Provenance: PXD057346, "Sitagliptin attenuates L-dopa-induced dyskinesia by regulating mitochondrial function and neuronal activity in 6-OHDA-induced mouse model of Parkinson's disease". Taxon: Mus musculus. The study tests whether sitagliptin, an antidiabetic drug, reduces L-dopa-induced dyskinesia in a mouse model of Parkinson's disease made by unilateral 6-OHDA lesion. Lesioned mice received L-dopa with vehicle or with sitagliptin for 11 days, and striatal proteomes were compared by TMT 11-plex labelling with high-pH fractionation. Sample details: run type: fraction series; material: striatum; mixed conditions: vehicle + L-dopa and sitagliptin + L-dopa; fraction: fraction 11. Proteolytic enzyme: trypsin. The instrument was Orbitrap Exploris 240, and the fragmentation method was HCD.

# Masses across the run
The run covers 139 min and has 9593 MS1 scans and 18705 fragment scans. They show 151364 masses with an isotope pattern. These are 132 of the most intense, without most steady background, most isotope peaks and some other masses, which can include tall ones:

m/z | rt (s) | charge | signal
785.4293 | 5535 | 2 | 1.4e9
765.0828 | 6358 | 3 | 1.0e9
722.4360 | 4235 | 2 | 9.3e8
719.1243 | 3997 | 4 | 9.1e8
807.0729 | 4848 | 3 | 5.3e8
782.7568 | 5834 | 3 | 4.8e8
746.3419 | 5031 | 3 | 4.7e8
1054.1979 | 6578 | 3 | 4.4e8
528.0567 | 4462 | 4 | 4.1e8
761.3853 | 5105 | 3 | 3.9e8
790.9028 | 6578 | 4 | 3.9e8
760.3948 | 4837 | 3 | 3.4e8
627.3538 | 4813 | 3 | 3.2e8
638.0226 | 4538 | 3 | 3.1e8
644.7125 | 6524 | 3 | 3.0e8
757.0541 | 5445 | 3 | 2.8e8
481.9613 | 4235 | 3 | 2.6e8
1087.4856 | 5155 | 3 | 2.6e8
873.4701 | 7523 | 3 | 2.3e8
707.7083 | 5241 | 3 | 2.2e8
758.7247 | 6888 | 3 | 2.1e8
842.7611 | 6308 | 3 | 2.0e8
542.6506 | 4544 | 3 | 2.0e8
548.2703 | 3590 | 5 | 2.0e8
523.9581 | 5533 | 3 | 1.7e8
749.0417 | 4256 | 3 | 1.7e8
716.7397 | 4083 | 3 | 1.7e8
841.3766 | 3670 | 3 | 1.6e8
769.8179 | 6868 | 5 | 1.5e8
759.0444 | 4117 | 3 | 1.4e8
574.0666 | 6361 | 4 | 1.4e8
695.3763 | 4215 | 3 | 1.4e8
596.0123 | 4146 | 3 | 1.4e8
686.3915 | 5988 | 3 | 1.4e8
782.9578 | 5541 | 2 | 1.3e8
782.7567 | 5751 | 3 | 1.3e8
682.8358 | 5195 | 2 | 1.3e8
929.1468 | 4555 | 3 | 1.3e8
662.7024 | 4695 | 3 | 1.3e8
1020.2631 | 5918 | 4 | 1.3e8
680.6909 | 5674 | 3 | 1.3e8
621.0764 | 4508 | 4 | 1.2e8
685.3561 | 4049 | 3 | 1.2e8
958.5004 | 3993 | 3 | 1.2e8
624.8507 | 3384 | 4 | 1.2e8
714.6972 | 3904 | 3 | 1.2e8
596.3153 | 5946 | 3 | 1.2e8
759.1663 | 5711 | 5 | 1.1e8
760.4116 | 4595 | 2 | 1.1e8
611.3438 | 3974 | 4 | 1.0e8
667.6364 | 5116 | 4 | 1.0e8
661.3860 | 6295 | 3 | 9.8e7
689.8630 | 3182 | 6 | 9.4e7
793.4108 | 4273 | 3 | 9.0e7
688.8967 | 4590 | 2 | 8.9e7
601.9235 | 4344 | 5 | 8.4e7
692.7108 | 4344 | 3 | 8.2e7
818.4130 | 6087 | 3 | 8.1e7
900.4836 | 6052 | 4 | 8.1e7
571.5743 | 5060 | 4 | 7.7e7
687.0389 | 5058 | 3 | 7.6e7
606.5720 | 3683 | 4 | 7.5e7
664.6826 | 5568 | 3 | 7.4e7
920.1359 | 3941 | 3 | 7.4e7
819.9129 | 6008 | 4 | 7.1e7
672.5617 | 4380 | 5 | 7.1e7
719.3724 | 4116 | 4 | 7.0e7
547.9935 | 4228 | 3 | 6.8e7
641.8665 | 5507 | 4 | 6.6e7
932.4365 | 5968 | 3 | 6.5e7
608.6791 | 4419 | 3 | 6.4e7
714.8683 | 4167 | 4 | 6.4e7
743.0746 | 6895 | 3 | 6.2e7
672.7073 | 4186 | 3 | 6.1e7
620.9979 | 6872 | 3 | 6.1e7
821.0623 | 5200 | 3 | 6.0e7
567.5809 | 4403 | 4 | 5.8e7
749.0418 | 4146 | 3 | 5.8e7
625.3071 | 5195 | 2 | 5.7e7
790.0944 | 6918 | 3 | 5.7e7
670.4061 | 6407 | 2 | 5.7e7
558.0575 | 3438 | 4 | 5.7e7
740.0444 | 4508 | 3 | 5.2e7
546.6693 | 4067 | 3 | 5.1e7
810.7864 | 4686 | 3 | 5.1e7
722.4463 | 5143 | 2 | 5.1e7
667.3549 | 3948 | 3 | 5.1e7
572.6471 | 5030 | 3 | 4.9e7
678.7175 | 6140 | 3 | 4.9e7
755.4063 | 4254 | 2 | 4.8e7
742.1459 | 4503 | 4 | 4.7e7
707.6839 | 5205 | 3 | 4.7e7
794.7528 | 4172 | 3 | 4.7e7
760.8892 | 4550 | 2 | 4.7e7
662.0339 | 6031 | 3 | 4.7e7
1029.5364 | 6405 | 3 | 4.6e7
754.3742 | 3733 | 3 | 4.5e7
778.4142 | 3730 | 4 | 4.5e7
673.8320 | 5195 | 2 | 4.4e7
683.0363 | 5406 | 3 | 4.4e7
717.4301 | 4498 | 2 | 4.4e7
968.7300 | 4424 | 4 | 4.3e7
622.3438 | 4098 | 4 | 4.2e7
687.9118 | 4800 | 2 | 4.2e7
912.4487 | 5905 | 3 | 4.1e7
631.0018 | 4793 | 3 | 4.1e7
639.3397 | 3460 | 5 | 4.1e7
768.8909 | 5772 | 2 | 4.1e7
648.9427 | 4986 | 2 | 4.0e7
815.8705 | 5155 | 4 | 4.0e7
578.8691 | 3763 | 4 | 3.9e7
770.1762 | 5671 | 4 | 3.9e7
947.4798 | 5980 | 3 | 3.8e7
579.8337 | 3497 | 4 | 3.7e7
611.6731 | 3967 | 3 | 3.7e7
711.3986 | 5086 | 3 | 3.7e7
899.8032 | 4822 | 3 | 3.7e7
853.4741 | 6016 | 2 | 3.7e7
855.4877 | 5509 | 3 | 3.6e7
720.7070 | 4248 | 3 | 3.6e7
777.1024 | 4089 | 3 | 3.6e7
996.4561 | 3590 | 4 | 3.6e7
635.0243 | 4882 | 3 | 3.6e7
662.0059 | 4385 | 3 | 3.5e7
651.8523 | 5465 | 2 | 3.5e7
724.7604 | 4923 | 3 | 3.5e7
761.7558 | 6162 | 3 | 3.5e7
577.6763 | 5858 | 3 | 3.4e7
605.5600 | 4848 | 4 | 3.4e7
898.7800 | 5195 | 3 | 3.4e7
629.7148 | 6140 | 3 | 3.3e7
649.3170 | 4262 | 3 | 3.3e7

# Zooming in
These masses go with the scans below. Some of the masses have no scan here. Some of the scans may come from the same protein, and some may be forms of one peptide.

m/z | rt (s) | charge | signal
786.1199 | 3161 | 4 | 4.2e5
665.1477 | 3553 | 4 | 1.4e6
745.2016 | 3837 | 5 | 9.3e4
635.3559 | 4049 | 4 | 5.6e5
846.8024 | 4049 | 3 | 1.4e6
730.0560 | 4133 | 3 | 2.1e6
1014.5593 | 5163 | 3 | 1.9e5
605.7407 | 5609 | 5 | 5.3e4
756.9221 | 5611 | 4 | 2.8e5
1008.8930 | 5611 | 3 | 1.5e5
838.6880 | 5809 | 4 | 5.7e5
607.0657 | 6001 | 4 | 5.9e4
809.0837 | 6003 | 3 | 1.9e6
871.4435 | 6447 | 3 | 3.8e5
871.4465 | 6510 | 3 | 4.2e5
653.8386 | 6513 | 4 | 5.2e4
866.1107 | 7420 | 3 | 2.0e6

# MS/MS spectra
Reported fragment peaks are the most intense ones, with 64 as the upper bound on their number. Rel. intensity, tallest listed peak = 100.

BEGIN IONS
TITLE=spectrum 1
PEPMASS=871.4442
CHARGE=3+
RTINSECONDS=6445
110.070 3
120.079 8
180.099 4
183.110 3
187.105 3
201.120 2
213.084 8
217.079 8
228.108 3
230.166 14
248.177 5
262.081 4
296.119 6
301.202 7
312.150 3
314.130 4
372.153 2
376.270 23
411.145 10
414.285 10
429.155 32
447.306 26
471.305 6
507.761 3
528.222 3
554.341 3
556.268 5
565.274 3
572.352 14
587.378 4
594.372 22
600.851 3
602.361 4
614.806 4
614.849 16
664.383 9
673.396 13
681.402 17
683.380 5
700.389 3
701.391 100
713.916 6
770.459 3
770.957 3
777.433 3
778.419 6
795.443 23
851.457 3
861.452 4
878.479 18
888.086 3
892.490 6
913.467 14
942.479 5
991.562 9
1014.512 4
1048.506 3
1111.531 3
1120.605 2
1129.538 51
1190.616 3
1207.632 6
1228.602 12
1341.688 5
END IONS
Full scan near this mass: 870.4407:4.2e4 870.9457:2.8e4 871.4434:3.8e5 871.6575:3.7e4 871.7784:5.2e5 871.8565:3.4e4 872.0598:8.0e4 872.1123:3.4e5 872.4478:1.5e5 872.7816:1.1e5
Sequence: [+229.1629]-AIGTEPDTDVLSEIM[+15.9949]NSFAK[+229.1629]
Assignment confidence: 0.99
Source protein: Ran-binding protein 6 (Ranbp6, Q8BIV3)
Peak identities:
Imm-F: 120.079
int(LS-H2O): 183.110
int(LS): 201.120
int(PD): 213.084
int(DT): 217.079
whole tag: 230.166
int(M[+15.9949]N): 262.081
int(PDT-H2O): 296.119
b1+: 301.202
int(PDT): 314.130
y1+: 376.270
b2+: 414.285
int(PDTD): 429.155
y2+: 447.306
b3+: 471.305
int(PDTDV): 528.222
b4-H2O+: 554.341
b4+: 572.352
y3+: 594.372
a5+: 673.396
y4+: 681.402
b5-H2O+: 683.380
b5+: 701.391
y5-H2O+: 777.433
y5-NH3+: 778.419
y5+: 795.443
y6-CH4SO+: 878.479
b7+: 913.467
y6+: 942.479
y7-CH4SO+: 991.562
b8+: 1014.512
b9-H2O+: 1111.531
y8-CH4SO+: 1120.605
b9+: 1129.538
y9-CH4SO+: 1207.632
b10+: 1228.602
b11+: 1341.688

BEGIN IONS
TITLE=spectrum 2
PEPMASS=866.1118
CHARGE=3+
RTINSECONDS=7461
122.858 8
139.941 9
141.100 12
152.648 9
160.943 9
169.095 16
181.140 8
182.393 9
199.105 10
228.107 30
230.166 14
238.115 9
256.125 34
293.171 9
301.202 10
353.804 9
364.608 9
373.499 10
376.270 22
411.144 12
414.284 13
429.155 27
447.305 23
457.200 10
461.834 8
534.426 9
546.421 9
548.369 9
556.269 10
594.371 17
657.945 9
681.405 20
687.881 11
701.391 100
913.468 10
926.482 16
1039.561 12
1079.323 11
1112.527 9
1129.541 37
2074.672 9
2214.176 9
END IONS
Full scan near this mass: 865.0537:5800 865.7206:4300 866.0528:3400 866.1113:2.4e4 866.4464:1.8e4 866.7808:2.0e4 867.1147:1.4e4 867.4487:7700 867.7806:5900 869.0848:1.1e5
Against scan 1, the neutral mass is about 16.00 Da lighter. The peaks in common include that scan's b2+, b5+, b7+, b9+, y1+, y2+, y3+ and y4+. Moved by the same mass: that scan's y6+ to 926.482.
Sequence: [+229.1629]-AIGTEPDTDVLSEIMNSFAK[+229.1629]
Assignment confidence: 0.99
Source protein: Ran-binding protein 6 (Ranbp6, Q8BIV3)
Peak identities:
whole tag: 230.166
b1+: 301.202
y1+: 376.270
b2+: 414.284
int(PDTD): 429.155
y2+: 447.305
y3+: 594.371
y4+: 681.405
b5+: 701.391
b7+: 913.468
y6+: 926.482
y7+: 1039.561
b9+: 1129.541

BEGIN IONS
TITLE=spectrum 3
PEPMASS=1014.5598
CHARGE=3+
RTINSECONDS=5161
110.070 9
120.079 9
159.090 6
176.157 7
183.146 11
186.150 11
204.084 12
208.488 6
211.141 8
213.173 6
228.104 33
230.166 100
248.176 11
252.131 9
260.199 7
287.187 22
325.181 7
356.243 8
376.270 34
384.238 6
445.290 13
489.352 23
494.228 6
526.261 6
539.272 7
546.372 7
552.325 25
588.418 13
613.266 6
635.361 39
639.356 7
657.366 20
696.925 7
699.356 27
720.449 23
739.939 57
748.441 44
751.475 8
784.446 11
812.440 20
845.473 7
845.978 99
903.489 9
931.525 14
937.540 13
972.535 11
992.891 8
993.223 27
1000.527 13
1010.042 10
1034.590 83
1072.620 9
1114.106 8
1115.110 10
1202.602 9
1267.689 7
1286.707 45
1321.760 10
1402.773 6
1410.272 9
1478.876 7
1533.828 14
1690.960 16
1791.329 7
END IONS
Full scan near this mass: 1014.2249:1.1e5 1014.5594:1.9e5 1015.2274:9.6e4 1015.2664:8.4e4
Sequence: [+229.1629]-GPPAM[+15.9949]LPINVDPDSK[+229.1629]PGEYVLK[+229.1629] via the M+1 peak
Assignment confidence: 0.99
Source protein: Protein furry homolog (Fry, E9Q8I9)
Peak identities:
int(LP-CO): 183.146
int(LP): 211.141
whole tag: 230.166
b1+: 287.187
int(PIN): 325.181
a2+: 356.243
y1+: 376.270
b2+: 384.238
int(SK[+229.1629]): 445.290
y2+: 489.352
int(PPAM[+15.9949]L): 526.261
int(PINVD): 539.272
b4+: 552.325
y3+: 588.418
b5-CH4SO+: 635.361
int(PDSK[+229.1629]): 657.366
b5+: 699.356
y9++: 739.939
b6-CH4SO+: 748.441
y4+: 751.475
a6+: 784.446
b6+: 812.440
y11++: 845.978
y12++: 903.489
y6+: 937.540
precursor-CH4SO+++: 992.891
precursor-CH4SO+++ 13C: 993.223
y14++: 1010.042
y7+: 1034.590
b9-CH4SO+: 1072.620
y16++: 1115.110
b11-CH4SO+: 1286.707
y9+: 1478.876
y11+: 1690.960

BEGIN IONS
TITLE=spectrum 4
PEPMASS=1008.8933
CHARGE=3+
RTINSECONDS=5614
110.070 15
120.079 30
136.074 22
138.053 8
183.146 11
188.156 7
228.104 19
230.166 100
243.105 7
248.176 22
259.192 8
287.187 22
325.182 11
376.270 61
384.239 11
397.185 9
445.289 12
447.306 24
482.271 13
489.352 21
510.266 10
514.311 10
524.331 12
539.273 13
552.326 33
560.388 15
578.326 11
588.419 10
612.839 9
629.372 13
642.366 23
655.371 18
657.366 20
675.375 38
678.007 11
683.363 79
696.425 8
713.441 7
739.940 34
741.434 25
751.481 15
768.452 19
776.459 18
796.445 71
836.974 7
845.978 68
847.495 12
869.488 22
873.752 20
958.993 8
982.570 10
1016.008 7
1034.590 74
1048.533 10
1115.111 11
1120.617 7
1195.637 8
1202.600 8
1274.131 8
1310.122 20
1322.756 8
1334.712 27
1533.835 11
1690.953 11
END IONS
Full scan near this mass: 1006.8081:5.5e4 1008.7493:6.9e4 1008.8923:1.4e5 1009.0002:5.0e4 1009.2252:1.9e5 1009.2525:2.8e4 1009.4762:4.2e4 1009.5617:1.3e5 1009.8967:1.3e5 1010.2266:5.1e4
Sequence: [+229.1629]-GPPAMLPINVDPDSK[+229.1629]PGEYVLK[+229.1629]
Assignment confidence: 0.99
Source protein: Protein furry homolog (Fry, E9Q8I9)
Peak identities:
Imm-Y: 136.074
whole tag: 230.166
a1+: 259.192
b1+: 287.187
int(PIN): 325.182
y1+: 376.270
b2+: 384.239
int(PPAM): 397.185
int(SK[+229.1629]): 445.289
y2+: 489.352
int(PPAML): 510.266
a4+: 524.331
int(PINVD): 539.273
b4+: 552.326
y3+: 588.419
a5+: 655.371
int(PDSK[+229.1629]): 657.366
b5+: 683.363
y8++: 696.425
y9++: 739.940
y4+: 751.481
a6+: 768.452
b6+: 796.445
y11-H2O++: 836.974
y11++: 845.978
y7+: 1034.590
y16++: 1115.111
b9+: 1120.617
b11+: 1334.712
y11+: 1690.953

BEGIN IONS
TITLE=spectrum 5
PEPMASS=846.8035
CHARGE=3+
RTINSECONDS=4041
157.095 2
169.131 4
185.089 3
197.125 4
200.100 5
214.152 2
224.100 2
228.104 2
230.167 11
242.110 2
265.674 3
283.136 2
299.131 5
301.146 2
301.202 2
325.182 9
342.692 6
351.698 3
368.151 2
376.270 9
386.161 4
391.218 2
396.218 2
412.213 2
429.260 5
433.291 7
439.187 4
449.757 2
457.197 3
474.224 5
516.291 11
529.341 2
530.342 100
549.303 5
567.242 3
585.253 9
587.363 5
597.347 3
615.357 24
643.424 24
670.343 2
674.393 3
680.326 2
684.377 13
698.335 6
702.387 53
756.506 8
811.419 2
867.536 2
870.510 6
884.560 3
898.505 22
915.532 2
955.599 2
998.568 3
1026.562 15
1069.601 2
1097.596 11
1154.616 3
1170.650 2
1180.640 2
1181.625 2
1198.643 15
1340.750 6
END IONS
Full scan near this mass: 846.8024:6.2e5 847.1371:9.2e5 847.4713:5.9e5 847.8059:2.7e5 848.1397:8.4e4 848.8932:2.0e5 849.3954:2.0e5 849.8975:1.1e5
Sequence: [+229.1629]-AQSVSPVQATPSGGSAQLLPGK[+229.1629]
Assignment confidence: 0.99
Source protein: Protein capicua homolog (Cic, Q924A2)
Peak identities:
int(SP-CO): 157.095
int(PV-CO): 169.131
int(SP): 185.089
int(PV): 197.125
int(QA): 200.100
int(PSG-H2O): 224.100
whole tag: 230.167
int(PSG): 242.110
y3++: 265.674
int(QAT-H2O): 283.136
int(PSGG): 299.131
int(QAT): 301.146
b1+: 301.202
int(PVQ): 325.182
y1+: 376.270
int(PSGGS): 386.161
int(PVQA): 396.218
int(SPVQ): 412.213
b2+: 429.260
y2+: 433.291
int(PSGGSA): 457.197
b3+: 516.291
y3+: 530.342
a4+: 587.363
b4-H2O+: 597.347
b4+: 615.357
y4+: 643.424
a5+: 674.393
b5-H2O+: 684.377
b5+: 702.387
y5+: 756.506
y6-NH3+: 867.536
a7+: 870.510
y6+: 884.560
b7+: 898.505
y7+: 955.599
a8+: 998.568
b8+: 1026.562
a9+: 1069.601
b9+: 1097.596
a10+: 1170.650
b10-H2O+: 1180.640
b10-NH3+: 1181.625
b10+: 1198.643
y12+: 1340.750

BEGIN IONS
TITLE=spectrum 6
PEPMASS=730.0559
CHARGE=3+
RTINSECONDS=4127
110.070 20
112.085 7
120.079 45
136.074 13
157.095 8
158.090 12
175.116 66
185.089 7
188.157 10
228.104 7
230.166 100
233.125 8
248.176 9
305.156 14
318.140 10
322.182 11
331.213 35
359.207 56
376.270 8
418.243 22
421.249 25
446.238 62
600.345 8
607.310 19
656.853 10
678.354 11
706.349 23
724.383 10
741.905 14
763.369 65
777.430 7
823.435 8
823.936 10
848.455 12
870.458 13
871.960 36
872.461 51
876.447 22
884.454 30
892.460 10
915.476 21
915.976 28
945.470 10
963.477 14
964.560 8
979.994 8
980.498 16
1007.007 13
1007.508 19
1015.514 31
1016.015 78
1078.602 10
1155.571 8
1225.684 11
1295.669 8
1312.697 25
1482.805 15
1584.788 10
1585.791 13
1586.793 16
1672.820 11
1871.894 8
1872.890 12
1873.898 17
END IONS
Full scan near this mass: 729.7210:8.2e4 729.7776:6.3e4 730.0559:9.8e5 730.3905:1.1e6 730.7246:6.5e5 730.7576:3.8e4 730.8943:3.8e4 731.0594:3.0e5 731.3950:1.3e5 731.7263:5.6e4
Sequence: [+229.1629]-ESPYGLSFNK[+229.1629]GEVFR
Assignment confidence: 0.99
Source protein: Tight junction protein 1 (Tjp1, P39447)
Peak identities:
Imm-R-NH3: 112.085
Imm-F: 120.079
Imm-Y: 136.074
int(SP-CO): 157.095
y1-NH3+: 158.090
y1+: 175.116
int(SP): 185.089
whole tag: 230.166
y2-NH3+: 305.156
int(PYG): 318.140
y2+: 322.182
a1+: 331.213
b1+: 359.207
a2+: 418.243
y3+: 421.249
b2+: 446.238
y5+: 607.310
y9++: 656.853
a4+: 678.354
b4+: 706.349
precursor-NH3+++: 724.383
y11++: 741.905
b5+: 763.369
y12++: 823.435
y12++ 13C: 823.936
a6+: 848.455
y13++: 871.960
y13++ 13C: 872.461
b6+: 876.447
b12++: 884.454
y14++: 915.476
y14++ 13C: 915.976
b7-H2O+: 945.470
b7+: 963.477
y6+: 964.560
y7+: 1078.602
y9-NH3+: 1295.669
y9+: 1312.697
y11+: 1482.805

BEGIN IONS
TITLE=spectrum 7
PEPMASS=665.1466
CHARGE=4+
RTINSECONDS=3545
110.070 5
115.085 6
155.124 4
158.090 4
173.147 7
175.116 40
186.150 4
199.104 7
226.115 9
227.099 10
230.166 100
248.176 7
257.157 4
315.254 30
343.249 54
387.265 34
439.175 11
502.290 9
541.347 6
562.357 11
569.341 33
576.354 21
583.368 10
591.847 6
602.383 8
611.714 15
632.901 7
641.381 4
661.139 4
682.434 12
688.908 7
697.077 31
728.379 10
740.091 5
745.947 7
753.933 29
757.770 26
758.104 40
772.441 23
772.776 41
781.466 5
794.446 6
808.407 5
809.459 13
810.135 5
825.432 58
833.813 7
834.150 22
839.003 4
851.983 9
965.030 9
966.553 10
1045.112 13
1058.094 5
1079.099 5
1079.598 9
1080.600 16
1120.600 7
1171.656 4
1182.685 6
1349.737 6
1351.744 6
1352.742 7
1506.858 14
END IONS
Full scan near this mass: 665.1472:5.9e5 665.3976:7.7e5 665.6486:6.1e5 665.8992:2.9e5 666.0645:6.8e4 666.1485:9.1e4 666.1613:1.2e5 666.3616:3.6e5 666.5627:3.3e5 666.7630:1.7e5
Sequence: [+229.1629]-LPEPQK[+229.1629]PQVK[+229.1629]PPEDIVR
Assignment confidence: 0.99
Source protein: Tight junction protein 1 (Tjp1, P39447)
Peak identities:
y1-NH3+: 158.090
y1+: 175.116
int(PE-CO): 199.104
int(PQ): 226.115
int(PE): 227.099
whole tag: 230.166
y2-NH3+: 257.157
a1+: 315.254
b1+: 343.249
y3+: 387.265
int(PPED): 439.175
y4+: 502.290
a3+: 541.347
b3+: 569.341
b6++: 576.354
int(PQK[+229.1629]): 583.368
y8++: 591.847
b10+++: 611.714
y9++: 641.381
int(K[+229.1629]PQV): 682.434
b8++: 688.908
y14+++: 697.077
y6+: 728.379
y15+++: 740.091
y11++: 753.933
b14+++: 757.770
b14+++ 13C: 758.104
y16+++: 772.441
y16+++ 13C: 772.776
b5+: 794.446
y7-NH3+: 808.407
int(PEPQK[+229.1629]): 809.459
y7+: 825.432
y14++: 1045.112
y8+: 1182.685
y11+: 1506.858

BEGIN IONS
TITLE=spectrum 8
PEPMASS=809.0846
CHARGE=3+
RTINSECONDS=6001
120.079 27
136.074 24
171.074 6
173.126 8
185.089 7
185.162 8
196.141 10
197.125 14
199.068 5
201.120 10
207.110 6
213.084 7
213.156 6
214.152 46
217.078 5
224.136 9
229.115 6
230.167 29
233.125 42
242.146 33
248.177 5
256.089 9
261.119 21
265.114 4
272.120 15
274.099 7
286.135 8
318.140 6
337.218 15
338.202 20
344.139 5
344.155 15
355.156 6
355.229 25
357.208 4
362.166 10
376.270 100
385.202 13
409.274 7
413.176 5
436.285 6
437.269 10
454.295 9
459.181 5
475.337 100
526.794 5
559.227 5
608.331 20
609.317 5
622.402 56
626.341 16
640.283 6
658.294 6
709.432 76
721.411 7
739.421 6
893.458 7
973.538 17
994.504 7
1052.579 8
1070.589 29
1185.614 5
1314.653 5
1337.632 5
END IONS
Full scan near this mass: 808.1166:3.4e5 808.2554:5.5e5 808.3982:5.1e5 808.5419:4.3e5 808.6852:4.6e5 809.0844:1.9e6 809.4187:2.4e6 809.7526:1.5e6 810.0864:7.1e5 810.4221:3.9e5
Sequence: QILVGDIGDTVEDPYTSFVK[+229.1629]
Assignment confidence: 0.99
Source protein: Cofilin-2 (Cfl2, P45591)
Peak identities:
Imm-F: 120.079
Imm-Y: 136.074
int(TV-CO): 173.126
int(DP-CO): 185.089
int(LV-CO): 185.162
int(DT-H2O): 199.068
int(TV): 201.120
int(DP): 213.084
int(LV): 213.156
a2+: 214.152
int(DT): 217.078
b2-H2O+: 224.136
int(DI): 229.115
whole tag: 230.167
int(PY-CO): 233.125
b2+: 242.146
int(GDT-H2O): 256.089
int(PY): 261.119
int(YT): 265.114
int(VGD): 272.120
int(GDT): 274.099
int(GDI): 286.135
b3-H2O+: 337.218
b3-NH3+: 338.202
int(VED): 344.139
int(PYT-H2O): 344.155
b3+: 355.229
int(PYT): 362.166
y1+: 376.270
int(LVGD): 385.202
b4-H2O+: 436.285
b4-NH3+: 437.269
b4+: 454.295
y2+: 475.337
y7-H2O++: 526.794
b6-H2O+: 608.331
b6-NH3+: 609.317
y3+: 622.402
b6+: 626.341
y4+: 709.432
b7-H2O+: 721.411
b7+: 739.421
b9-H2O+: 893.458
y6+: 973.538
b10-H2O+: 994.504
y7-H2O+: 1052.579
y7+: 1070.589
y8+: 1185.614
y9+: 1314.653
b13-H2O+: 1337.632

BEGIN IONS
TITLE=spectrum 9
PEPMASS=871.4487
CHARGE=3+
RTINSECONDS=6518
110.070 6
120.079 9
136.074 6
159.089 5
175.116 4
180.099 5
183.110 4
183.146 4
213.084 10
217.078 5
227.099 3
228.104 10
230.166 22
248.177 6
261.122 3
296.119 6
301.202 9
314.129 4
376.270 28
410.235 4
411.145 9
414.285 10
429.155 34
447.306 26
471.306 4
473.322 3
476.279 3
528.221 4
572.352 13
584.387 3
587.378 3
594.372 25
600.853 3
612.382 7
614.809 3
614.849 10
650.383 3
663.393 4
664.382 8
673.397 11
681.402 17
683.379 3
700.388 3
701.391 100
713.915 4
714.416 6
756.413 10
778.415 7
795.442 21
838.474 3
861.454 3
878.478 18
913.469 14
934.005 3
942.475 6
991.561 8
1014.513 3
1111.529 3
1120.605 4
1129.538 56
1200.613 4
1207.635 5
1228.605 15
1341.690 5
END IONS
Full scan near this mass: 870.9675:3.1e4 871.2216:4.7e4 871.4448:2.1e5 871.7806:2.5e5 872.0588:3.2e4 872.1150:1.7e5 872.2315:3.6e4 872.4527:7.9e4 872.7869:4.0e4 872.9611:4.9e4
The same precursor as scan 1. Shared peaks include that scan's b10+, b11+, y1+, y2+, y3+, y4+, y5+ and y6+.
Sequence: [+229.1629]-AIGTEPDTDVLSEIM[+15.9949]NSFAK[+229.1629]
Assignment confidence: 0.90
Source protein: Ran-binding protein 6 (Ranbp6, Q8BIV3)
Peak identities:
Imm-F: 120.079
int(PD): 213.084
int(DT): 217.078
int(EP): 227.099
whole tag: 230.166
int(IM[+15.9949]): 261.122
int(PDT-H2O): 296.119
b1+: 301.202
int(PDT): 314.129
y1+: 376.270
b2+: 414.285
int(PDTD): 429.155
y2+: 447.306
b3+: 471.306
int(PDTDV): 528.221
b4+: 572.352
y3+: 594.372
y4-H2O+: 663.393
y4-NH3+: 664.382
a5+: 673.397
y4+: 681.402
b5-H2O+: 683.379
b5+: 701.391
y5-NH3+: 778.415
y5+: 795.442
y6-CH4SO+: 878.478
b7+: 913.469
y6+: 942.475
y7-CH4SO+: 991.561
b8+: 1014.513
b9-H2O+: 1111.529
y8-CH4SO+: 1120.605
b9+: 1129.538
a10+: 1200.613
y9-CH4SO+: 1207.635
b10+: 1228.605
b11+: 1341.690

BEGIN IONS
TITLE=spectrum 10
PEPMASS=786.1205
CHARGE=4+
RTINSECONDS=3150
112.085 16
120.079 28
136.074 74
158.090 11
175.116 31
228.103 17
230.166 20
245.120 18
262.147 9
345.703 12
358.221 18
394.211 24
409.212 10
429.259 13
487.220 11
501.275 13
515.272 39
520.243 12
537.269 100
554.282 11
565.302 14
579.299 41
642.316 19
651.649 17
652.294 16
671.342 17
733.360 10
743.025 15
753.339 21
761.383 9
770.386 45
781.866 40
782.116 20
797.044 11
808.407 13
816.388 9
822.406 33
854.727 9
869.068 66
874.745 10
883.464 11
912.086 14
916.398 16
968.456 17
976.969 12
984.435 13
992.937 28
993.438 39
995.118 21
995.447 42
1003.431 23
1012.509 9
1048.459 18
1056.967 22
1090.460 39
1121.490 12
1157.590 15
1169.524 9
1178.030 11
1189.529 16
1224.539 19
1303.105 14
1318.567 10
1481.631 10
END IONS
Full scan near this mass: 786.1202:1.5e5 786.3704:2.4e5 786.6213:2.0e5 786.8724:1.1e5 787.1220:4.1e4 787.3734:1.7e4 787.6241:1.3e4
Sequence: [+229.1629]-QASRDLEQPSYRYEVSSYTDQFSR
Assignment confidence: 0.99
Source protein: Tight junction protein 1 (Tjp1, P39447)
Peak identities:
Imm-R-NH3: 112.085
Imm-F: 120.079
Imm-Y: 136.074
y1-NH3+: 158.090
y1+: 175.116
whole tag: 230.166
y2-NH3+: 245.120
y2+: 262.147
b1+: 358.221
b5++: 394.211
y3+: 409.212
b2+: 429.259
b7++: 515.272
y4-NH3+: 520.243
y4+: 537.269
b12+++: 554.282
b8++: 579.299
b14+++: 651.649
y5+: 652.294
b10++: 671.342
y6+: 753.339
b5-NH3+: 770.386
precursor-NH3++++: 781.866
precursor-NH3++++ 13C: 782.116
b18+++: 797.044
b12-NH3++: 822.406
b20+++: 869.068
b6-NH3+: 883.464
y7+: 916.398
b14-NH3++: 968.456
b14++: 976.969
y16++: 992.937
y16++ 13C: 993.438
y8+: 1003.431
b7-NH3+: 1012.509
y17-NH3++: 1048.459
y17++: 1056.967
y9+: 1090.460
y18++: 1121.490
b8+: 1157.590
y19-NH3++: 1169.524
y19++: 1178.030
y10+: 1189.529
b20++: 1303.105
y11+: 1318.567
y12+: 1481.631

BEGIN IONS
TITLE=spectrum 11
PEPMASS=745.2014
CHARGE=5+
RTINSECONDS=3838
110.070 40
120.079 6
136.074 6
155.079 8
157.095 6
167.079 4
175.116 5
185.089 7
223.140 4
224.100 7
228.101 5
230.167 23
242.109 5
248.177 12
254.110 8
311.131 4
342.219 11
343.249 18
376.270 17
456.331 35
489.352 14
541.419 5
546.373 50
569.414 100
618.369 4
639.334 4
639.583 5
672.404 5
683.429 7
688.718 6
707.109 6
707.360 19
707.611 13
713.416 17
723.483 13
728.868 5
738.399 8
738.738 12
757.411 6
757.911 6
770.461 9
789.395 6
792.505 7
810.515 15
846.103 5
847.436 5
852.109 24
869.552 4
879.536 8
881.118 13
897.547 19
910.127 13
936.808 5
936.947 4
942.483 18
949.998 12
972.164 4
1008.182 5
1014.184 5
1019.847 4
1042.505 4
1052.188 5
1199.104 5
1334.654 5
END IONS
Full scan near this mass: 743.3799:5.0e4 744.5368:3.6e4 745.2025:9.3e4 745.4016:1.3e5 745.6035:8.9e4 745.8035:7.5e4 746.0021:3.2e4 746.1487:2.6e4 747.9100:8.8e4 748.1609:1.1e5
Sequence: [+229.1629]-LLLPGSSPSSPEDEVK[+229.1629]DREGEVTASHGLK[+229.1629]
Assignment confidence: 0.99
Source protein: Protein furry homolog (Fry, E9Q8I9)
Peak identities:
Imm-H: 110.070
int(PG): 155.079
int(SP-CO): 157.095
int(SP-H2O): 167.079
int(SP): 185.089
int(PGS-H2O): 224.100
whole tag: 230.167
int(PGS): 242.109
y4++: 342.219
b1+: 343.249
y1+: 376.270
b2+: 456.331
y2+: 489.352
a3+: 541.419
y3+: 546.373
b3+: 569.414
y4+: 683.429
b5+: 723.483
y16+++: 738.399
y16+++ 13C: 738.738
y5+: 770.461
b6-H2O+: 792.505
b6+: 810.515
y19+++: 852.109
a7+: 869.552
b7-H2O+: 879.536
y20+++: 881.118
b7+: 897.547
y21+++: 910.127
y22+++: 942.483

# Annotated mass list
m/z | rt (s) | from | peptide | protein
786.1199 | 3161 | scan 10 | [+229.1629]-QASRDLEQPSYRYEVSSYTDQFSR | Tjp1
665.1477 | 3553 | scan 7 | [+229.1629]-LPEPQK[+229.1629]PQVK[+229.1629]PPEDIVR | Tjp1
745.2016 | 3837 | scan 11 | [+229.1629]-LLLPGSSPSSPEDEVK[+229.1629]DREGEVTASHGLK[+229.1629] | Fry
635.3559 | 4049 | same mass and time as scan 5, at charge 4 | [+229.1629]-AQSVSPVQATPSGGSAQLLPGK[+229.1629] | Cic
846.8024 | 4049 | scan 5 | [+229.1629]-AQSVSPVQATPSGGSAQLLPGK[+229.1629] | Cic
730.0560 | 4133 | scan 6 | [+229.1629]-ESPYGLSFNK[+229.1629]GEVFR | Tjp1
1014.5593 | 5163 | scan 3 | [+229.1629]-GPPAM[+15.9949]LPINVDPDSK[+229.1629]PGEYVLK[+229.1629] via the M+1 peak | Fry
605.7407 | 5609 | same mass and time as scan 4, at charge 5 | [+229.1629]-GPPAMLPINVDPDSK[+229.1629]PGEYVLK[+229.1629] | Fry
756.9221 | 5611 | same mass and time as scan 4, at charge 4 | [+229.1629]-GPPAMLPINVDPDSK[+229.1629]PGEYVLK[+229.1629] | Fry
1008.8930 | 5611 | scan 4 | [+229.1629]-GPPAMLPINVDPDSK[+229.1629]PGEYVLK[+229.1629] | Fry
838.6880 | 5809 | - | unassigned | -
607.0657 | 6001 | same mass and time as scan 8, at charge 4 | QILVGDIGDTVEDPYTSFVK[+229.1629] | Cfl2
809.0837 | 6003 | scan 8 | QILVGDIGDTVEDPYTSFVK[+229.1629] | Cfl2
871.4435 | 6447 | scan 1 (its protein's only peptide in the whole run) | [+229.1629]-AIGTEPDTDVLSEIM[+15.9949]NSFAK[+229.1629] | Ranbp6 (rests on one peptide)
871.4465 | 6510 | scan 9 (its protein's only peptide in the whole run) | [+229.1629]-AIGTEPDTDVLSEIM[+15.9949]NSFAK[+229.1629] | Ranbp6 (rests on one peptide)
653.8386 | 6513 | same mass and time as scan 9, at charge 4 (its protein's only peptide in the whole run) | [+229.1629]-AIGTEPDTDVLSEIM[+15.9949]NSFAK[+229.1629] | Ranbp6 (rests on one peptide)
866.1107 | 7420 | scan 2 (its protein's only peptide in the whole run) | [+229.1629]-AIGTEPDTDVLSEIMNSFAK[+229.1629] | Ranbp6 (rests on one peptide)

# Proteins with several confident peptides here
- Scans 3, 4 and 11: 2 peptides of Protein furry homolog (Fry, E9Q8I9). These scans cover residues 47-68 and 1374-1402 of its 3020 residues.
- Scans 6, 7 and 10: 3 peptides of Tight junction protein 1 (Tjp1, P39447). These scans cover residues 530-544, 1049-1072 and 1325-1341 of its 1745 residues.